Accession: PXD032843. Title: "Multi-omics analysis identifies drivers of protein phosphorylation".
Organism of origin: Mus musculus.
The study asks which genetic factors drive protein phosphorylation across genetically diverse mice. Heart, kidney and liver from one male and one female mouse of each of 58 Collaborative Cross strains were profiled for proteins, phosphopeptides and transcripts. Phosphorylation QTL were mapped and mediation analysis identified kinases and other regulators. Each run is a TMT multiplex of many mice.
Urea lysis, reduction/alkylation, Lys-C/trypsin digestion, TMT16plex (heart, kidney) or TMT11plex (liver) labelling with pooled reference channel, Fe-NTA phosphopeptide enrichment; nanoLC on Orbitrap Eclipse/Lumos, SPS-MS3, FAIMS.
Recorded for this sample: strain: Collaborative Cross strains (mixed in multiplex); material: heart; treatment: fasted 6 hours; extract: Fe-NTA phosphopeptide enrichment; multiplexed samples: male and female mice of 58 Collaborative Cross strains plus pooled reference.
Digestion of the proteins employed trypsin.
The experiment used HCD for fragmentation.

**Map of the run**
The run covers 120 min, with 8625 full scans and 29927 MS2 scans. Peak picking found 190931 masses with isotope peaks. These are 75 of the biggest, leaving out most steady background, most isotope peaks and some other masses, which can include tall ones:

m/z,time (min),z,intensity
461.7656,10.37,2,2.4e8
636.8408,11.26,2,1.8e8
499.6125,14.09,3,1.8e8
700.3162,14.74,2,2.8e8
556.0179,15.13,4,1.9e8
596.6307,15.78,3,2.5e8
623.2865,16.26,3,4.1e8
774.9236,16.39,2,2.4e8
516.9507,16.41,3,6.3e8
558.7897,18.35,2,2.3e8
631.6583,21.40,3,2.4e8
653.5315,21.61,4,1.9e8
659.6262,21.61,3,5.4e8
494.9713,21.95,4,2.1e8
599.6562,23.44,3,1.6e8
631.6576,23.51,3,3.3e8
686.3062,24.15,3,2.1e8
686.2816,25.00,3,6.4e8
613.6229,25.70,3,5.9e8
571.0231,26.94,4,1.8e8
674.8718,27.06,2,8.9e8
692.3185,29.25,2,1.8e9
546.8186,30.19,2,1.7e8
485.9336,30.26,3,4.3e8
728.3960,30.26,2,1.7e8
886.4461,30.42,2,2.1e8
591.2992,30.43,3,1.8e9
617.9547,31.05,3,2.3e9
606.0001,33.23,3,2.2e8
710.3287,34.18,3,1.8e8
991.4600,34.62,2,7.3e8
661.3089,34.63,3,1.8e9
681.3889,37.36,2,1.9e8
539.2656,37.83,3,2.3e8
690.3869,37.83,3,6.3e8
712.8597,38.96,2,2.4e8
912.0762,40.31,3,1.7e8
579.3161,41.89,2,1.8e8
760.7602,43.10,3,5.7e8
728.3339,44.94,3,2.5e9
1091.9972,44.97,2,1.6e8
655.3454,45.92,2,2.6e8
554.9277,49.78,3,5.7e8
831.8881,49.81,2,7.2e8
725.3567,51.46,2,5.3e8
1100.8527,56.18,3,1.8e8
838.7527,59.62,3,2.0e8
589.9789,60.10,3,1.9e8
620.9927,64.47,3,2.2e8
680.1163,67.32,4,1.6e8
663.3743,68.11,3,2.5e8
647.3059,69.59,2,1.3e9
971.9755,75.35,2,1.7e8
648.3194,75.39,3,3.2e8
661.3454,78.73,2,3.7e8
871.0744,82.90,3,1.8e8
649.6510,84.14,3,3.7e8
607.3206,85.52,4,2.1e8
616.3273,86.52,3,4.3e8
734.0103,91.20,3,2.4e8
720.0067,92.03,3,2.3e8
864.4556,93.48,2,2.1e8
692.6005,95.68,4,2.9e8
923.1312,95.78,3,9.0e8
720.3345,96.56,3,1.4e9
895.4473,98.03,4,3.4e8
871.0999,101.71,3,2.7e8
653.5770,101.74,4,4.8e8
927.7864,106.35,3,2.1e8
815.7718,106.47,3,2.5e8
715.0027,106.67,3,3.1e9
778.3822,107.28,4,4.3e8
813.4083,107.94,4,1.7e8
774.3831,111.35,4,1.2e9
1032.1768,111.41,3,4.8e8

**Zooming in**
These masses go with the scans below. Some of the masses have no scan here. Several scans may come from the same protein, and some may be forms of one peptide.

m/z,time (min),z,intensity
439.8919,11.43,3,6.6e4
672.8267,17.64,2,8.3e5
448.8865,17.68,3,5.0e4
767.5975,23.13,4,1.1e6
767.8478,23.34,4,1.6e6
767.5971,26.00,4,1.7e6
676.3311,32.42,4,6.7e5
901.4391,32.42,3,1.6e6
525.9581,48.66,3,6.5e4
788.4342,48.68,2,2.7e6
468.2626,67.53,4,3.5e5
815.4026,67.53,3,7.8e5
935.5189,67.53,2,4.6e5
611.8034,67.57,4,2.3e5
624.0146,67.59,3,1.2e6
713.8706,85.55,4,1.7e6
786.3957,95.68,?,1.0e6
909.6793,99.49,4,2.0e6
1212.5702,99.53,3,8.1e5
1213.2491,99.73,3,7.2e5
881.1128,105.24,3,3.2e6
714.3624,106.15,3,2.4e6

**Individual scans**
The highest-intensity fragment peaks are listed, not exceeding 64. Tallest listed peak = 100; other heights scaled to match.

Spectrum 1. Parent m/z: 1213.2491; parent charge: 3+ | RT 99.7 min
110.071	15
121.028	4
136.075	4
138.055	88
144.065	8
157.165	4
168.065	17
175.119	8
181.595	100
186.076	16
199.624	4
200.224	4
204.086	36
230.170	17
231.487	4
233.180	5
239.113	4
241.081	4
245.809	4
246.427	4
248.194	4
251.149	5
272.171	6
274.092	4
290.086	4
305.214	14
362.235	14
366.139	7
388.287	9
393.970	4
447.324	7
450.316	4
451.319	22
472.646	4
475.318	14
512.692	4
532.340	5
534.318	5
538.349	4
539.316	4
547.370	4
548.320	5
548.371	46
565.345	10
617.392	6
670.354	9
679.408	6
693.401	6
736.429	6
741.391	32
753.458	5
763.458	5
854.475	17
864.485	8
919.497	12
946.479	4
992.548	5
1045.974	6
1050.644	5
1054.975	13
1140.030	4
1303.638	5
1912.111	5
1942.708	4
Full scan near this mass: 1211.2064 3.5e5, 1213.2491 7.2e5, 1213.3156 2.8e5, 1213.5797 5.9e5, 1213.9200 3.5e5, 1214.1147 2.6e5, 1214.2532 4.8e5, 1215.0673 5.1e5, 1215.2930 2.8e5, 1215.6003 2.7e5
Marked peaks:
m/z 175.119: y1 +R
m/z 272.171: y2 +P
m/z 565.345: y5 +PPV
m/z 693.401: y6 +Q
m/z 919.497: y8 +PE
m/z 539.316: b2 +(tmtpro)-FS
m/z 670.354: b3 +M
m/z 741.391: b4 +A
m/z 854.475: b5 +I
m/z 548.320: y5-NH3
m/z 110.071: imm H
m/z 305.214: tag ion
Top hit: (tmtpro)-FSMAIPSHEDSGSGEPTGSPFLT(ph)PEQPPVPR isolated at M+2
Reliability: tentative, 45%
Also possible: (tmtpro)-FSMAIPSHEDSGSGEPTGS(ph)PFLTPEQPPVPR isolated at M+2 - speculative, 25%; (tmtpro)-FSMAIPS(ph)HEDSGSGEPTGSPFLTPEQPPVPR isolated at M+2 - speculative, 10%
From: PGC-1 and ERR-induced regulator in muscle protein 1 (Perm1, Q149B8), if the peptide is right

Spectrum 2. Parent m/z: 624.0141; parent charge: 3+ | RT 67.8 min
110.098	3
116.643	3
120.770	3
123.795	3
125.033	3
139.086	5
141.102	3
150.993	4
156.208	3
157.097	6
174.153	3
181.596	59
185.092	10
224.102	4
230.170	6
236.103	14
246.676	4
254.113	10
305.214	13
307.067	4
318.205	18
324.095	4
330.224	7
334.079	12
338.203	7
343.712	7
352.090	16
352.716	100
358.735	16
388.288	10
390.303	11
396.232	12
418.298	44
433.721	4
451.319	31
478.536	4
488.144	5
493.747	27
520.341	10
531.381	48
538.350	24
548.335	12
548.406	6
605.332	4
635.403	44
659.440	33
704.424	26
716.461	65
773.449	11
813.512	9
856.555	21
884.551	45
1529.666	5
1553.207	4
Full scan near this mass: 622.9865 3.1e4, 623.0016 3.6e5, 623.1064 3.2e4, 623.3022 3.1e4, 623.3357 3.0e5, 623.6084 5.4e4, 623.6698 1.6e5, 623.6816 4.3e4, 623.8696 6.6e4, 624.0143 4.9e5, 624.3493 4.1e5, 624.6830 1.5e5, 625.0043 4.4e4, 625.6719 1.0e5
Marked peaks:
m/z 451.319: y1 +K(tmtpro)
m/z 538.350: y2 +S
m/z 635.403: y3 +P
m/z 318.205: y3²⁺
m/z 493.747: y6²⁺ +PSS(ph)
m/z 418.298: b1 +(tmtpro)-L
m/z 531.381: b2 +L
m/z 659.440: b3 +Q
m/z 716.461: b4 +G
m/z 813.512: b5 +P
m/z 884.551: b6 +A
m/z 520.341: y2-H2O
m/z 704.424: y4-H3PO4
m/z 352.716: y4-H3PO4²⁺
m/z 396.232: y5-H3PO4²⁺
m/z 390.303: a1
m/z 856.555: a6
m/z 157.097: int. PS-CO
m/z 185.092: int. PS
m/z 334.079: int. PSS(ph)-H2O
m/z 352.090: int. PSS(ph)
m/z 305.214: tag ion
Top hit: (tmtpro)-LLQGPAPSS(ph)PSK(tmtpro)
Reliability: firm, 98%
From: PGC-1 and ERR-induced regulator in muscle protein 1 (Perm1, Q149B8)

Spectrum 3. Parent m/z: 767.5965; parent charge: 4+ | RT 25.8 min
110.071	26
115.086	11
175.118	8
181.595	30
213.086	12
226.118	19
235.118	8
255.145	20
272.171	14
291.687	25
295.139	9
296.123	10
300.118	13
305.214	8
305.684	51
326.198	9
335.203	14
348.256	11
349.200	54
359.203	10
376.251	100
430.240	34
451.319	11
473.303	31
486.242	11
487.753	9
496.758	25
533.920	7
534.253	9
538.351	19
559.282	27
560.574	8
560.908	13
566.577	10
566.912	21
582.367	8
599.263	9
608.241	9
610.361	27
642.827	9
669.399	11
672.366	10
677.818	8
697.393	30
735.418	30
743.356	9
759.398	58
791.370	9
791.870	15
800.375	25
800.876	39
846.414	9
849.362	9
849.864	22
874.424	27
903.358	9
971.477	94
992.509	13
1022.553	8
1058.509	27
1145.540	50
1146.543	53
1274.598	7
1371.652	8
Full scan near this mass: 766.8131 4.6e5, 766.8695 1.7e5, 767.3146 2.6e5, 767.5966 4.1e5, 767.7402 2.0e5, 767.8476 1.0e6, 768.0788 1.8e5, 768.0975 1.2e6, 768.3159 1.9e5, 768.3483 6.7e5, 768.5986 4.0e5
Marked peaks:
m/z 175.118: y1 +R
m/z 272.171: y2 +P
m/z 359.203: y3 +S
m/z 430.240: y4 +A
m/z 559.282: y5 +E
m/z 672.366: y6 +L
m/z 759.398: y7 +S
m/z 874.424: y8 +D
m/z 971.477: y9 +P
m/z 486.242: y9²⁺
m/z 1058.509: y10 +S
m/z 1145.540: y11 +S
m/z 376.251: b1 +(tmtpro)-A
m/z 473.303: b2 +P
m/z 610.361: b3 +H
m/z 305.684: b3²⁺
m/z 697.393: b4 +S
m/z 349.200: b4²⁺
m/z 849.362: b13²⁺
m/z 566.577: b13³⁺
m/z 255.145: y2-NH3
m/z 992.509: b7-H3PO4
m/z 496.758: b7-H3PO4²⁺
m/z 743.356: b12-H3PO4²⁺
m/z 348.256: a1
m/z 582.367: a3
m/z 669.399: a4
m/z 213.086: int. PD
m/z 226.118: int. PQ
m/z 235.118: int. PH
m/z 300.118: int. SPD
m/z 608.241: int. PGHSDN
m/z 110.071: imm H
m/z 305.214: tag ion
m/z 566.912: b13³⁺+i
m/z 1146.543: y11+i
Top hit: (tmtpro)-APHSPES(ph)PGHSDNPQSSPDSLEASPR
Reliability: firm, 98%
From: PGC-1 and ERR-induced regulator in muscle protein 1 (Perm1, Q149B8)

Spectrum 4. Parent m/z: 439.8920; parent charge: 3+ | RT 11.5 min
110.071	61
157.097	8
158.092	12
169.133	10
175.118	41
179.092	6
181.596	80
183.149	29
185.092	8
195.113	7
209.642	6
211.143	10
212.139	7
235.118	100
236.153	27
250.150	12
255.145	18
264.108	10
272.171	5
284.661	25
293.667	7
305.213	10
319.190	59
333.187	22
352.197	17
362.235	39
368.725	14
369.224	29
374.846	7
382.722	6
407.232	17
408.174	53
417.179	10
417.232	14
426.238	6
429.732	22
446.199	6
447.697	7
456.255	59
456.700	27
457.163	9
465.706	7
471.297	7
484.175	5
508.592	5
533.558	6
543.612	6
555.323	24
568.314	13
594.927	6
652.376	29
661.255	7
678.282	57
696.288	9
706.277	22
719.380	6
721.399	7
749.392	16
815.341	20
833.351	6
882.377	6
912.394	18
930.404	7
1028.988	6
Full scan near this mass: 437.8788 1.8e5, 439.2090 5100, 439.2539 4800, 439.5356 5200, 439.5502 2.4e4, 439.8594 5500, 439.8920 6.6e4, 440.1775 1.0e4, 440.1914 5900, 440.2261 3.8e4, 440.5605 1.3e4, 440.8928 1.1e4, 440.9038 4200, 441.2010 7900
Marked peaks:
m/z 175.118: y1 +R
m/z 272.171: y2 +P
m/z 369.224: y3 +P
m/z 456.255: y4 +S
m/z 555.323: y5 +V
m/z 652.376: y6 +P
m/z 362.235: b1 +(tmtpro)-G
m/z 250.150: b2²⁺ +H
m/z 158.092: y1-NH3
m/z 255.145: y2-NH3
m/z 352.197: y3-NH3
m/z 721.399: y7-H3PO4
m/z 429.732: y8-H3PO4²⁺
m/z 568.314: b3-H3PO4
m/z 284.661: b3-H3PO4²⁺
m/z 333.187: b4-H3PO4²⁺
m/z 382.722: b5-H3PO4²⁺
m/z 426.238: b6-H3PO4²⁺
m/z 471.297: a2
m/z 407.232: precursor-H3PO4³⁺
m/z 110.071: imm H
m/z 305.213: tag ion
Top hit: (tmtpro)-GHS(ph)PVSPPR
Reliability: firm, 99%
From: PGC-1 and ERR-induced regulator in muscle protein 1 (Perm1, Q149B8)

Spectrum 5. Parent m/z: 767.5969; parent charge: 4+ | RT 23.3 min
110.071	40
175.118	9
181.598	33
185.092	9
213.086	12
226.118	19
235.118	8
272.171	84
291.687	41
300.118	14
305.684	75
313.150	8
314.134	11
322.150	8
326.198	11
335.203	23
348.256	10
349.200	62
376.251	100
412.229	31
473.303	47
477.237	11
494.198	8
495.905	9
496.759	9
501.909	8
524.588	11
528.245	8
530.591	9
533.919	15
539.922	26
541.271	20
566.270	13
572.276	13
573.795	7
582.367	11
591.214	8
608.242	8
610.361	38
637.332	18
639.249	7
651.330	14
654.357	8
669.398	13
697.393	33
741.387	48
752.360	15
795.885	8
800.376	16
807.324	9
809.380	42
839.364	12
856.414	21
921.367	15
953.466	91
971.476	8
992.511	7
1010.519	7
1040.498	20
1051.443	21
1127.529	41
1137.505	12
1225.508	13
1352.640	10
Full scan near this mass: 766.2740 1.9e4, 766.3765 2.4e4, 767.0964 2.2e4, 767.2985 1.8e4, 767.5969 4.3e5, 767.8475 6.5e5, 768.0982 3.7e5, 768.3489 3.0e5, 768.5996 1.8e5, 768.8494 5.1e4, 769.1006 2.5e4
Same precursor as scan 3, but 3 min earlier. A modification may sit on another residue here, which would move the fragments between the two sites. Shared peaks include that scan's b1, b2, b3, b3²⁺, b4, b4²⁺, y1 and y2.
Marked peaks:
m/z 175.118: y1 +R
m/z 272.171: y2 +P
m/z 639.249: y5 +EAS(ph)
m/z 839.364: y7 +SL
m/z 1051.443: y9 +PD
m/z 1225.508: y11 +SS
m/z 376.251: b1 +(tmtpro)-A
m/z 473.303: b2 +P
m/z 610.361: b3 +H
m/z 305.684: b3²⁺
m/z 697.393: b4 +S
m/z 349.200: b4²⁺
m/z 1010.519: b7 +PES
m/z 651.330: b10²⁺ +PGH
m/z 752.360: b12²⁺ +SD
m/z 501.909: b12³⁺
m/z 809.380: b13²⁺ +N
m/z 539.922: b13³⁺
m/z 572.276: b14³⁺ +P
m/z 412.229: y4-H3PO4
m/z 541.271: y5-H3PO4
m/z 654.357: y6-H3PO4
m/z 741.387: y7-H3PO4
m/z 856.414: y8-H3PO4
m/z 953.466: y9-H3PO4
m/z 477.237: y9-H3PO4²⁺
m/z 1040.498: y10-H3PO4
m/z 1127.529: y11-H3PO4
m/z 1352.640: y13-H3PO4
m/z 992.511: b7-H2O
m/z 496.759: b7-H2O²⁺
m/z 573.795: b9-H2O²⁺
m/z 800.376: b13-H2O²⁺
m/z 348.256: a1
m/z 582.367: a3
m/z 669.398: a4
m/z 185.092: int. SP
m/z 213.086: int. PD
m/z 226.118: int. PQ
m/z 235.118: int. PH
m/z 300.118: int. SPD
m/z 313.150: int. PQS
m/z 314.134: int. SPE
m/z 322.150: int. PHS
m/z 494.198: int. PGHSD
m/z 608.242: int. PGHSDN
m/z 110.071: imm H
Top hit: (tmtpro)-APHSPESPGHSDNPQSSPDSLEAS(ph)PR
Reliability: firm, 99%
From: PGC-1 and ERR-induced regulator in muscle protein 1 (Perm1, Q149B8)

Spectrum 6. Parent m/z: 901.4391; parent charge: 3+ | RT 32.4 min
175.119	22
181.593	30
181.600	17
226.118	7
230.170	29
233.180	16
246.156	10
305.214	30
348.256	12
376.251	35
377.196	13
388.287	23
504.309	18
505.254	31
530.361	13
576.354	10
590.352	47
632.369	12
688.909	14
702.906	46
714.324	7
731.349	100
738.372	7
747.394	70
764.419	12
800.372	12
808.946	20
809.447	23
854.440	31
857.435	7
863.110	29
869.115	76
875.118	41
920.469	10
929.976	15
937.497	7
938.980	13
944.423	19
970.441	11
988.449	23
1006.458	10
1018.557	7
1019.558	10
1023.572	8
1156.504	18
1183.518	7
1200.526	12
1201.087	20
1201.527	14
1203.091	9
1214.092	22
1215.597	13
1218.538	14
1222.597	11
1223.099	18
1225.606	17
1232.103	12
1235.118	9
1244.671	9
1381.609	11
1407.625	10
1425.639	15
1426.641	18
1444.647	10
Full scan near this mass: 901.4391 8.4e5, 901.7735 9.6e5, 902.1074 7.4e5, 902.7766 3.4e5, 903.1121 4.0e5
Marked peaks:
m/z 175.119: y1 +R
m/z 246.156: y2 +A
m/z 377.196: y3 +M
m/z 505.254: y4 +Q
m/z 731.349: y6 +PE
m/z 376.251: b1 +(tmtpro)-A
m/z 504.309: b2 +Q
m/z 632.369: b3 +Q
m/z 747.394: b4 +D
m/z 590.352: b5²⁺ +K(tmtpro)
m/z 702.906: b7²⁺ +PQ
m/z 808.946: b9²⁺ +PD
m/z 714.324: y6-NH3
m/z 800.372: y7-H3PO4
m/z 988.449: y9-H3PO4
m/z 1200.526: y11-H3PO4
m/z 1425.639: y13-H3PO4
m/z 937.497: b12-H3PO4²⁺
m/z 348.256: a1
m/z 226.118: int. PQ
m/z 530.361: int. K(tmtpro)P
m/z 305.214: tag ion
m/z 809.447: b9²⁺+i
m/z 1201.527: y11-H3PO4+i
m/z 1426.641: y13-H3PO4+i
Top hit: (tmtpro)-AQQDK(tmtpro)PQPDSTS(ph)PEQMAR
Reliability: good, 95%
From: PGC-1 and ERR-induced regulator in muscle protein 1 (Perm1, Q149B8)

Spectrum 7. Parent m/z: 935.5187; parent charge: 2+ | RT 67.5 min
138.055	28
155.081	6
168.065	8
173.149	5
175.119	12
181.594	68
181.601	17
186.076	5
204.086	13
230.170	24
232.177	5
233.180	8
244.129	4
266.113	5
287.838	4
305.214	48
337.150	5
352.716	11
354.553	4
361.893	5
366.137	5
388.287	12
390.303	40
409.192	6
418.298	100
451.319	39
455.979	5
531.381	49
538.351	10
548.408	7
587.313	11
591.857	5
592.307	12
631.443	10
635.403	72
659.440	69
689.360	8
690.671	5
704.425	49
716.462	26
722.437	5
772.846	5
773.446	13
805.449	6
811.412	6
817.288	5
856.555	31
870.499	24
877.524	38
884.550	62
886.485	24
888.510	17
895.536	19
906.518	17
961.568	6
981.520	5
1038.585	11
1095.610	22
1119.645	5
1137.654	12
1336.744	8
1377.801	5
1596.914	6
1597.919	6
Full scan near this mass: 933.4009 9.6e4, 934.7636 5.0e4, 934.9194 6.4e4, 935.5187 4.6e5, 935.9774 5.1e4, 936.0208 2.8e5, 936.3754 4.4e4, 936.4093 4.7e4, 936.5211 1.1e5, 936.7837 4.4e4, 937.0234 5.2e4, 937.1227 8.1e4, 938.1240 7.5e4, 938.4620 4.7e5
Same neutral mass as scan 2, in a different charge state and at about the same time. The peaks in common include scan 2's b1, b2, b3, b4, b6, y1, y2 and y3.
Marked peaks:
m/z 451.319: y1 +K(tmtpro)
m/z 538.351: y2 +S
m/z 635.403: y3 +P
m/z 418.298: b1 +(tmtpro)-L
m/z 531.381: b2 +L
m/z 659.440: b3 +Q
m/z 716.462: b4 +G
m/z 884.550: b6 +PA
m/z 704.425: y4-H3PO4
m/z 888.510: y6-H3PO4
m/z 1137.654: b9-H3PO4
m/z 390.303: a1
m/z 631.443: a3
m/z 856.555: a6
m/z 155.081: int. GP
m/z 305.214: tag ion
Top hit: (tmtpro)-LLQGPAPSS(ph)PSK(tmtpro)
Reliability: fair, 70%
Also possible: (tmtpro)-LLQGPAPS(ph)SPSK(tmtpro) - speculative, 25%
From: PGC-1 and ERR-induced regulator in muscle protein 1 (Perm1, Q149B8)

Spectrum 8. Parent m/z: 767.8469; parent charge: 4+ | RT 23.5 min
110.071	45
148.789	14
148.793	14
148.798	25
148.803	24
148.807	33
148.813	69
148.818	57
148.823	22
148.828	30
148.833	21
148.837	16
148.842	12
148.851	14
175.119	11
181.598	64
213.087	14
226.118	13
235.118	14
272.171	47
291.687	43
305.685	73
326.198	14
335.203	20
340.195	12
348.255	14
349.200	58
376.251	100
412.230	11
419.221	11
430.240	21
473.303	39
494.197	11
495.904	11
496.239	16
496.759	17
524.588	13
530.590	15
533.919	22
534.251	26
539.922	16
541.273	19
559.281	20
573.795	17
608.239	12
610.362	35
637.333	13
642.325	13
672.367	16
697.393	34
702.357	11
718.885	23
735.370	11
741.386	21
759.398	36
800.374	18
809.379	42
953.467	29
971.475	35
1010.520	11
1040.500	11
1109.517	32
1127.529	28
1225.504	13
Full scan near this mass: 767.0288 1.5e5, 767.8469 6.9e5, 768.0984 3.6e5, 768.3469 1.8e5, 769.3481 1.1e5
Marked peaks:
m/z 175.119: y1 +R
m/z 272.171: y2 +P
m/z 430.240: y4 +AS
m/z 559.281: y5 +E
m/z 672.367: y6 +L
m/z 759.398: y7 +S
m/z 971.475: y9 +PD
m/z 1225.504: y11 +SS(ph)
m/z 376.251: b1 +(tmtpro)-A
m/z 473.303: b2 +P
m/z 610.362: b3 +H
m/z 305.685: b3²⁺
m/z 697.393: b4 +S
m/z 349.200: b4²⁺
m/z 1010.520: b7 +PES
m/z 809.379: b13²⁺
m/z 539.922: b13³⁺
m/z 412.230: y4-H2O
m/z 541.273: y5-H2O
m/z 741.386: y7-H2O
m/z 953.467: y9-H2O
m/z 1040.500: y10-H3PO4
m/z 1127.529: y11-H3PO4
m/z 340.195: b4-H2O²⁺
m/z 496.759: b7-H2O²⁺
m/z 573.795: b9-H2O²⁺
m/z 642.325: b10-H2O²⁺
m/z 800.374: b13-H2O²⁺
m/z 348.255: a1
m/z 213.087: int. PD
m/z 226.118: int. PQ
m/z 235.118: int. PH
m/z 494.197: int. PGHSD
m/z 608.239: int. PGHSDN
m/z 110.071: imm H
Top hit: (tmtpro)-APHSPESPGHSDNPQSS(ph)PDSLEASPR isolated at M+1
Reliability: good, 90%
From: PGC-1 and ERR-induced regulator in muscle protein 1 (Perm1, Q149B8)

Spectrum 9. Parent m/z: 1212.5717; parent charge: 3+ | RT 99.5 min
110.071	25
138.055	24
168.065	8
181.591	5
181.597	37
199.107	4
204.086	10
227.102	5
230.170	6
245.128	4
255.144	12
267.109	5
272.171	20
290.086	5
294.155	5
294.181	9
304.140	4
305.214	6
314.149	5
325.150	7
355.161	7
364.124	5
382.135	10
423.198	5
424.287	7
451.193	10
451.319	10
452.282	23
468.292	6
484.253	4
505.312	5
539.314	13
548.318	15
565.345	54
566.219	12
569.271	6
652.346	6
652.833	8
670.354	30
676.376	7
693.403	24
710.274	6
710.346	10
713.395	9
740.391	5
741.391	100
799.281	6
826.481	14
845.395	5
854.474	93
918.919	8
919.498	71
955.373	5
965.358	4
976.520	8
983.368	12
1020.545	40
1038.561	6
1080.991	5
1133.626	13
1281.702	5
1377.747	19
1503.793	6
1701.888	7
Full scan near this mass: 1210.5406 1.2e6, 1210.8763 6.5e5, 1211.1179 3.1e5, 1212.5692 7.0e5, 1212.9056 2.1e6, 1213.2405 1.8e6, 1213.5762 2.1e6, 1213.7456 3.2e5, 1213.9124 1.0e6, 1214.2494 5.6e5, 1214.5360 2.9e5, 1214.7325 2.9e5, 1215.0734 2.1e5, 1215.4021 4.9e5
Marked peaks:
m/z 272.171: y2 +PR
m/z 468.292: y4 +PV
m/z 565.345: y5 +P
m/z 693.403: y6 +Q
m/z 919.498: y8 +PE
m/z 1020.545: y9 +T
m/z 1133.626: y10 +L
m/z 1377.747: y12 +PF
m/z 452.282: b1 +(tmtpro)-F
m/z 539.314: b2 +S
m/z 670.354: b3 +M
m/z 741.391: b4 +A
m/z 854.474: b5 +I
m/z 1038.561: b7 +PS
m/z 652.833: b9²⁺ +HE
m/z 710.346: b10²⁺ +D
m/z 918.919: b15²⁺
m/z 255.144: y2-NH3
m/z 548.318: y5-NH3
m/z 676.376: y6-NH3
m/z 1503.793: y14-H3PO4
m/z 1701.888: y16-H3PO4
m/z 652.346: b3-H2O
m/z 845.395: b14-H2O²⁺
m/z 1080.991: b19-H3PO4²⁺
m/z 424.287: a1
m/z 713.395: a4
m/z 826.481: a5
m/z 199.107: int. PT
m/z 227.102: int. EP
m/z 245.128: int. PF
m/z 267.109: int. HE
m/z 294.181: int. PPV
m/z 355.161: int. PEQ
m/z 364.124: int. HED-H2O
m/z 382.135: int. HED
m/z 451.193: int. PSHE
m/z 566.219: int. PSHED
m/z 110.071: imm H
m/z 305.214: tag ion
Top hit: (tmtpro)-FSMAIPSHEDSGSGEPTGS(ph)PFLTPEQPPVPR
Reliability: good, 95%
From: PGC-1 and ERR-induced regulator in muscle protein 1 (Perm1, Q149B8)

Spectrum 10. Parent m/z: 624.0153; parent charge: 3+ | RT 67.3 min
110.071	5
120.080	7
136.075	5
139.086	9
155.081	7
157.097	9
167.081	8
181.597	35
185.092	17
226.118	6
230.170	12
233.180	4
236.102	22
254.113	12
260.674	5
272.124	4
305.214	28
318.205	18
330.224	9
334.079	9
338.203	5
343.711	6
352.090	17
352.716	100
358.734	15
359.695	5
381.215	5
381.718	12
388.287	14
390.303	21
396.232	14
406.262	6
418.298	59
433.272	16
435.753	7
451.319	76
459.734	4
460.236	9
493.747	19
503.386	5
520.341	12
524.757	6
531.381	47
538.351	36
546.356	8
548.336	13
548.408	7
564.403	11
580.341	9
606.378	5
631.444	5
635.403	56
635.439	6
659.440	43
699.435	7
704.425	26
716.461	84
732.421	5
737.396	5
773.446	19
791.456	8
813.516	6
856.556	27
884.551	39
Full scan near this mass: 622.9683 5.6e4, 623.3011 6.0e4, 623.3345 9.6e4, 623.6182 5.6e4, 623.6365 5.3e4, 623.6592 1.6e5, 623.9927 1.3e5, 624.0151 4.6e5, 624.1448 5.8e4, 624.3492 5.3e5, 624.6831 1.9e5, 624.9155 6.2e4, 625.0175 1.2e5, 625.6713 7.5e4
Same precursor as scan 2 and at about the same time. The peaks in common include that scan's b4, b5, b6, y1, y2, y3, y3²⁺ and y6²⁺.
Marked peaks:
m/z 451.319: y1 +K(tmtpro)
m/z 538.351: y2 +S
m/z 635.403: y3 +P
m/z 318.205: y3²⁺
m/z 493.747: y6²⁺ +PSS(ph)
m/z 418.298: b1 +(tmtpro)-L
m/z 531.381: b2 +L
m/z 659.440: b3 +Q
m/z 716.461: b4 +G
m/z 813.516: b5 +P
m/z 884.551: b6 +A
m/z 520.341: y2-H2O
m/z 260.674: y2-H2O²⁺
m/z 704.425: y4-H3PO4
m/z 352.716: y4-H3PO4²⁺
m/z 791.456: y5-H3PO4
m/z 396.232: y5-H3PO4²⁺
m/z 699.435: b4-NH3
m/z 390.303: a1
m/z 503.386: a2
m/z 631.444: a3
m/z 856.556: a6
m/z 155.081: int. GP
m/z 157.097: int. PS-CO
m/z 167.081: int. PS-H2O
m/z 185.092: int. PS
m/z 226.118: int. GPA
m/z 334.079: int. PSS(ph)-H2O
m/z 352.090: int. PSS(ph)
m/z 305.214: tag ion
Top hit: (tmtpro)-LLQGPAPSS(ph)PSK(tmtpro)
Reliability: firm, 98%
From: PGC-1 and ERR-induced regulator in muscle protein 1 (Perm1, Q149B8)

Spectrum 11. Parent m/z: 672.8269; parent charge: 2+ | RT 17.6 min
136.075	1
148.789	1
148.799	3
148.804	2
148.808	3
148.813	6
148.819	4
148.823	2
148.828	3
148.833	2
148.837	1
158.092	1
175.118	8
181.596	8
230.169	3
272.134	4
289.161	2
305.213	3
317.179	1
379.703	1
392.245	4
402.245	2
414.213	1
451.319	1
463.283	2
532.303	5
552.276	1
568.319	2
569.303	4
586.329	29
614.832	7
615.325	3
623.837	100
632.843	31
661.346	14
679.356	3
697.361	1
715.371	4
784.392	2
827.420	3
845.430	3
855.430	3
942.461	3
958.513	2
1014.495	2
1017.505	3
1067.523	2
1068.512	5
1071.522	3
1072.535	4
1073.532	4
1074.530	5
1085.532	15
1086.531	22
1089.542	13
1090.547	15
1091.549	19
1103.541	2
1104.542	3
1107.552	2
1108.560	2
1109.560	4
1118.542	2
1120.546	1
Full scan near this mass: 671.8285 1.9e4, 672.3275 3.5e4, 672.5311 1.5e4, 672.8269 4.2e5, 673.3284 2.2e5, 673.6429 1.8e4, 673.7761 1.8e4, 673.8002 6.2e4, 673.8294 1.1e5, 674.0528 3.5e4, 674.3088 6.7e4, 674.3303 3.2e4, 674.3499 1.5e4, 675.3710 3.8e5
Marked peaks:
m/z 175.118: y1 +R
m/z 289.161: y2 +N
m/z 402.245: y3 +L
m/z 586.329: y5 +PS
m/z 715.371: y6 +E
m/z 392.245: b1 +(tmtpro)-S
m/z 463.283: b2 +A
m/z 158.092: y1-NH3
m/z 272.134: y2-NH3
m/z 568.319: y5-H2O
m/z 569.303: y5-NH3
m/z 697.361: y6-H2O
m/z 784.392: y7-H3PO4
m/z 855.430: y8-H3PO4
m/z 532.303: b3-H3PO4
m/z 661.346: b4-H3PO4
m/z 845.430: b6-H3PO4
m/z 958.513: b7-H3PO4
m/z 623.837: precursor-H3PO4²⁺
m/z 305.213: tag ion
Top hit: (tmtpro)-SAS(ph)EPSLNR
Reliability: firm, 99%
From: Isoform 1 of Serine/threonine-protein kinase B-raf (Braf, P28028-1) (or a close relative)

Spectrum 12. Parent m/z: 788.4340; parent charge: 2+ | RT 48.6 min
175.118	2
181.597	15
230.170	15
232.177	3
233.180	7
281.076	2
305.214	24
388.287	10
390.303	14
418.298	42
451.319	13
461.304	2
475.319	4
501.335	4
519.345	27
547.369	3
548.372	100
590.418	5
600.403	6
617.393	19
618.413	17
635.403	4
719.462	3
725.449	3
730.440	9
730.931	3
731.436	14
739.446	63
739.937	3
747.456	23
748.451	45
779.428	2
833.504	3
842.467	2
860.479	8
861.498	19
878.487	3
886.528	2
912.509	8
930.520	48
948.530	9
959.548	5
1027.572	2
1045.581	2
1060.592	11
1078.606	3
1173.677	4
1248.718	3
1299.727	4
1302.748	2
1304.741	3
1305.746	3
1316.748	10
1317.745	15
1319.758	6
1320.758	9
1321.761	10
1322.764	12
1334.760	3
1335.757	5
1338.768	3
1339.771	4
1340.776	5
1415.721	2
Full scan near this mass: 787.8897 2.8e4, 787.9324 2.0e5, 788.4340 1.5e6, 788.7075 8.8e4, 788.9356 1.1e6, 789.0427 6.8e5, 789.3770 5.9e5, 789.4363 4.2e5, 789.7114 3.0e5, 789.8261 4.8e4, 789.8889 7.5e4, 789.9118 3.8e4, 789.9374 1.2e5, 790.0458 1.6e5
Marked peaks:
m/z 451.319: y1 +K(tmtpro)
m/z 548.372: y2 +P
m/z 418.298: b1 +(tmtpro)-L
m/z 519.345: b2 +T
m/z 618.413: b3 +V
m/z 747.456: b4 +E
m/z 861.498: b5 +N
m/z 617.393: y3-H3PO4
m/z 731.436: y4-H3PO4
m/z 860.479: y5-H3PO4
m/z 959.548: y6-H3PO4
m/z 1060.592: y7-H3PO4
m/z 501.335: b2-H2O
m/z 600.403: b3-H2O
m/z 930.520: b6-H3PO4
m/z 1027.572: b7-H3PO4
m/z 390.303: a1
m/z 590.418: a3
m/z 719.462: a4
m/z 833.504: a5
m/z 739.446: precursor-H3PO4²⁺
m/z 779.428: precursor-H2O²⁺
m/z 305.214: tag ion
Top hit: (tmtpro)-LTVENS(ph)PK(tmtpro)
Reliability: firm, 99%
From: Density-regulated protein (Denr, Q9CQJ6)

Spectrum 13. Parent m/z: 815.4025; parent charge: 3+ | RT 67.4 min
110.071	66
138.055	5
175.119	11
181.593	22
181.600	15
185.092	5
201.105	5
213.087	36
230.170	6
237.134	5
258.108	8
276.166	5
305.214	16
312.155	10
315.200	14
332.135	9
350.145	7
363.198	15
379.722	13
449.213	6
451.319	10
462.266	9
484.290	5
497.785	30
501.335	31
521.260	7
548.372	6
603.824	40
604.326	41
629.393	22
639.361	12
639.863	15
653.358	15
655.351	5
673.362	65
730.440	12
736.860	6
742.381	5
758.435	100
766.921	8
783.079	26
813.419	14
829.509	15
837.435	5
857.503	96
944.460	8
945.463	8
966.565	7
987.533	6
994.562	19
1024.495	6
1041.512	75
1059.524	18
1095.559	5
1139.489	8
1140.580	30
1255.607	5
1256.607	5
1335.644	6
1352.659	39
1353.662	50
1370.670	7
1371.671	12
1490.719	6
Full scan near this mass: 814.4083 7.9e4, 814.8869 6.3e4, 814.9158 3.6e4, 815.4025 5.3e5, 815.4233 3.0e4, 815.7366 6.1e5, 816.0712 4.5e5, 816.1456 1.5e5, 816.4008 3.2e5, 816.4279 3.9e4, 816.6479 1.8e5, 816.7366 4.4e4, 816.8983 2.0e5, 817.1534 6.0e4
Marked peaks:
m/z 175.119: y1 +R
m/z 276.166: y2 +T
m/z 363.198: y3 +S
m/z 462.266: y4 +V
m/z 673.362: y6 +PN
m/z 1139.489: y10
m/z 501.335: b2 +(tmtpro)-PV
m/z 629.393: b3 +Q
m/z 758.435: b4 +E
m/z 857.503: b5 +V
m/z 994.562: b6 +H
m/z 497.785: b6²⁺
m/z 603.824: b8²⁺ +PD
m/z 653.358: b9²⁺ +V
m/z 1041.512: b16²⁺
m/z 655.351: y6-H2O
m/z 742.381: y7-H3PO4
m/z 813.419: y8-H3PO4
m/z 944.460: y9-H3PO4
m/z 521.260: y10-H3PO4²⁺
m/z 1140.580: y11-H3PO4
m/z 1255.607: y12-H3PO4
m/z 1352.659: y13-H3PO4
m/z 837.435: b13-H3PO4²⁺
m/z 730.440: a4
m/z 829.509: a5
m/z 966.565: a6
m/z 185.092: int. PD-CO
m/z 213.087: int. PD
m/z 237.134: int. VH
m/z 258.108: int. QE
m/z 312.155: int. PDV
m/z 350.145: int. HPD
m/z 449.213: int. VHPD
m/z 110.071: imm H
m/z 305.214: tag ion
m/z 604.326: b8²⁺+i
m/z 945.463: y9-H3PO4+i
m/z 1256.607: y12-H3PO4+i
m/z 1353.662: y13-H3PO4+i
Top hit: (tmtpro)-PVQEVHPDVPMAS(ph)PNVSTR
Reliability: firm, 99%
From: PGC-1 and ERR-induced regulator in muscle protein 1 (Perm1, Q149B8)

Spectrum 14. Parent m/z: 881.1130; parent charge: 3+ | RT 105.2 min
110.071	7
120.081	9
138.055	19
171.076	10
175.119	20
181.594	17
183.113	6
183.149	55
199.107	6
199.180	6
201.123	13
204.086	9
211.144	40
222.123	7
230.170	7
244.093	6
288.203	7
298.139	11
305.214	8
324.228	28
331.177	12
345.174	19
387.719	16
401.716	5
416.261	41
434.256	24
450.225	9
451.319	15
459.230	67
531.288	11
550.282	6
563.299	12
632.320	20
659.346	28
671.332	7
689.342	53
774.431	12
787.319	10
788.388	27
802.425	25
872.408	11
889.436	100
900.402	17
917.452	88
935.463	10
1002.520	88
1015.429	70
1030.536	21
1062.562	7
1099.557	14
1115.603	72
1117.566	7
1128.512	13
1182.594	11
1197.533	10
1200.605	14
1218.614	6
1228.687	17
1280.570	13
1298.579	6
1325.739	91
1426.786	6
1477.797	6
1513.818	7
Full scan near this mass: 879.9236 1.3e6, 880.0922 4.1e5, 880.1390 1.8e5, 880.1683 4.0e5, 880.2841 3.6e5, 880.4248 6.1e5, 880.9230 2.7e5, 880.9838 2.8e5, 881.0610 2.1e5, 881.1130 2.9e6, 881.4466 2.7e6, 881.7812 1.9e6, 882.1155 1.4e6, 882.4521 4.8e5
Marked peaks:
m/z 175.119: y1 +R
m/z 288.203: y2 +I
m/z 416.261: y3 +Q
m/z 531.288: y4 +D
m/z 659.346: y5 +Q
m/z 788.388: y6 +E
m/z 889.436: y7 +T
m/z 1002.520: y8 +I
m/z 1115.603: y9 +L
m/z 1228.687: y10 +I
m/z 1325.739: y11 +P
m/z 1426.786: y12 +T
m/z 1513.818: y13 +S
m/z 434.256: b1 +(tmtpro)-E
m/z 563.299: b2 +E
m/z 787.319: b4 +S(ph)G
m/z 900.402: b5 +L
m/z 1015.429: b6 +D
m/z 1128.512: b7 +L
m/z 872.408: y7-NH3
m/z 632.320: b3-H3PO4
m/z 689.342: b4-H3PO4
m/z 802.425: b5-H3PO4
m/z 917.452: b6-H3PO4
m/z 1030.536: b7-H3PO4
m/z 1117.566: b8-H3PO4
m/z 1197.533: b8-H2O
m/z 1218.614: b9-H3PO4
m/z 1298.579: b9-H2O
m/z 183.113: int. LS-H2O
m/z 183.149: int. PI-CO
m/z 199.107: int. TP
m/z 201.123: int. LS
m/z 211.144: int. PI
m/z 244.093: int. QD
m/z 324.228: int. PIL
m/z 305.214: tag ion
Top hit: (tmtpro)-EES(ph)GLDLSTPILITEQDQIR
Reliability: firm, 99%
From: PGC-1 and ERR-induced regulator in muscle protein 1 (Perm1, Q149B8)

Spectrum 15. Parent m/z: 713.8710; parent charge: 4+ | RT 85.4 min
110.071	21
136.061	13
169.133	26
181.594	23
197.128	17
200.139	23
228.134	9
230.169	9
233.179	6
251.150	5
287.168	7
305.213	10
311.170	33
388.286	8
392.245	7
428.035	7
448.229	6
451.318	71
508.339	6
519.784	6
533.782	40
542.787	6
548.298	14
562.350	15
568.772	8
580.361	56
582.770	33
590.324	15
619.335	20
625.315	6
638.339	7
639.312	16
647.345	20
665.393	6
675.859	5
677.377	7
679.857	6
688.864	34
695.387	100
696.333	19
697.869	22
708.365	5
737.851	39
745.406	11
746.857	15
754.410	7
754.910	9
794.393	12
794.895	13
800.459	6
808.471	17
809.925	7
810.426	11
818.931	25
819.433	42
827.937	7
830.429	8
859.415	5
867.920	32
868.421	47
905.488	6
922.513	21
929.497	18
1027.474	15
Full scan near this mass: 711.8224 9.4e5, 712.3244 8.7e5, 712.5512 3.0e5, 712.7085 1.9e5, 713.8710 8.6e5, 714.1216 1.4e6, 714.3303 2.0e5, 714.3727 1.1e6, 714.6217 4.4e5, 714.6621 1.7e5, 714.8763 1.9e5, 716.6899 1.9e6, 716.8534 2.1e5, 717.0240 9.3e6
Marked peaks:
m/z 451.318: y1 +K(tmtpro)
m/z 580.361: y2 +E
m/z 695.387: y3 +D
m/z 808.471: y4 +I
m/z 922.513: y5 +N
m/z 392.245: b1 +(tmtpro)-S
m/z 1027.474: b7
m/z 582.770: b8²⁺ +H
m/z 639.312: b9²⁺ +I
m/z 696.333: b10²⁺ +N
m/z 746.857: b11²⁺ +T
m/z 867.920: b13²⁺ +IE
m/z 562.350: y2-H2O
m/z 677.377: y3-H2O
m/z 905.488: y5-NH3
m/z 548.298: b3-H3PO4
m/z 619.335: b4-H3PO4
m/z 830.429: b6-H3PO4
m/z 929.497: b7-H3PO4
m/z 533.782: b8-H3PO4²⁺
m/z 590.324: b9-H3PO4²⁺
m/z 647.345: b10-H3PO4²⁺
m/z 697.869: b11-H3PO4²⁺
m/z 737.851: b11-H2O²⁺
m/z 754.410: b12-H3PO4²⁺
m/z 794.393: b12-H2O²⁺
m/z 818.931: b13-H3PO4²⁺
m/z 859.415: b13-NH3²⁺
m/z 169.133: int. PV-CO
m/z 197.128: int. PV
m/z 200.139: int. IN-CO
m/z 228.134: int. IN
m/z 251.150: int. HI
m/z 311.170: int. PNV
m/z 448.229: int. PNVH
m/z 110.071: imm H
m/z 305.213: tag ion
m/z 754.910: b12-H3PO4²⁺+i
m/z 794.895: b12-H2O²⁺+i
m/z 819.433: b13-H3PO4²⁺+i
m/z 868.421: b13²⁺+i
Top hit: (tmtpro)-SSS(ph)APNVHINTIEPVNIDEK(tmtpro)
Reliability: tentative, 55%
Also possible: (tmtpro)-SS(ph)SAPNVHINTIEPVNIDEK(tmtpro) - speculative, 35%
From: Isoform 1 of Serine/threonine-protein kinase B-raf (Braf, P28028-1)

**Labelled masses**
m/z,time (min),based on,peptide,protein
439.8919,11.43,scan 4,(tmtpro)-GHS(ph)PVSPPR,Perm1
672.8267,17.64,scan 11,(tmtpro)-SAS(ph)EPSLNR,Braf (or a close relative)
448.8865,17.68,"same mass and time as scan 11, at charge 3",(tmtpro)-SAS(ph)EPSLNR,Braf (or a close relative)
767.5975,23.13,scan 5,(tmtpro)-APHSPESPGHSDNPQSSPDSLEAS(ph)PR,Perm1
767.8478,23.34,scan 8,(tmtpro)-APHSPESPGHSDNPQSS(ph)PDSLEASPR isolated at M+1,Perm1
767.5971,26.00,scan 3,(tmtpro)-APHSPES(ph)PGHSDNPQSSPDSLEASPR,Perm1
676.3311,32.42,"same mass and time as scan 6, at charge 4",(tmtpro)-AQQDK(tmtpro)PQPDSTS(ph)PEQMAR,Perm1
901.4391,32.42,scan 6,(tmtpro)-AQQDK(tmtpro)PQPDSTS(ph)PEQMAR,Perm1
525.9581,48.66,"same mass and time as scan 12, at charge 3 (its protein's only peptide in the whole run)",(tmtpro)-LTVENS(ph)PK(tmtpro),Denr (rests on one peptide)
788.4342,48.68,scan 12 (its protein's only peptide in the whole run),(tmtpro)-LTVENS(ph)PK(tmtpro),Denr (rests on one peptide)
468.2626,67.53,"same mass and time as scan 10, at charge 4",(tmtpro)-LLQGPAPSS(ph)PSK(tmtpro),Perm1
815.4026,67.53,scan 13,(tmtpro)-PVQEVHPDVPMAS(ph)PNVSTR,Perm1
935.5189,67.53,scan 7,(tmtpro)-LLQGPAPSS(ph)PSK(tmtpro) (site uncertain),Perm1
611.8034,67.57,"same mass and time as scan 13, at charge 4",(tmtpro)-PVQEVHPDVPMAS(ph)PNVSTR,Perm1
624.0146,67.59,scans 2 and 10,(tmtpro)-LLQGPAPSS(ph)PSK(tmtpro),Perm1
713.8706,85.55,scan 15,(tmtpro)-SSS(ph)APNVHINTIEPVNIDEK(tmtpro) (site uncertain),Braf
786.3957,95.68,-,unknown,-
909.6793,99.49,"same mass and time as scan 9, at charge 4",(tmtpro)-FSMAIPSHEDSGSGEPTGS(ph)PFLTPEQPPVPR,Perm1
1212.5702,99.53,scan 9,(tmtpro)-FSMAIPSHEDSGSGEPTGS(ph)PFLTPEQPPVPR,Perm1
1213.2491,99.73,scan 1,(tmtpro)-FSMAIPSHEDSGSGEPTGSPFLT(ph)PEQPPVPR isolated at M+2 (only a guess),"Perm1, if the peptide is right"
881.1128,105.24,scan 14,(tmtpro)-EES(ph)GLDLSTPILITEQDQIR,Perm1
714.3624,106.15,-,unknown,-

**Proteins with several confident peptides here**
- Scans 2, 3, 4, 5, 6, 7, 8, 9, 10, 13 and 14: 7 peptides of PGC-1 and ERR-induced regulator in muscle protein 1 (Perm1, Q149B8). These scans cover residues 141-178, 227-264, 277-295, 512-542 and 648-656 of its 807 residues. Scan 1 may belong here too.
- Scans 11 and 15: 2 peptides of Isoform 1 of Serine/threonine-protein kinase B-raf (Braf, P28028-1). These scans cover residues 346-365 and 764-772 of its 804 residues. 1 of the peptides could also come from a close relative.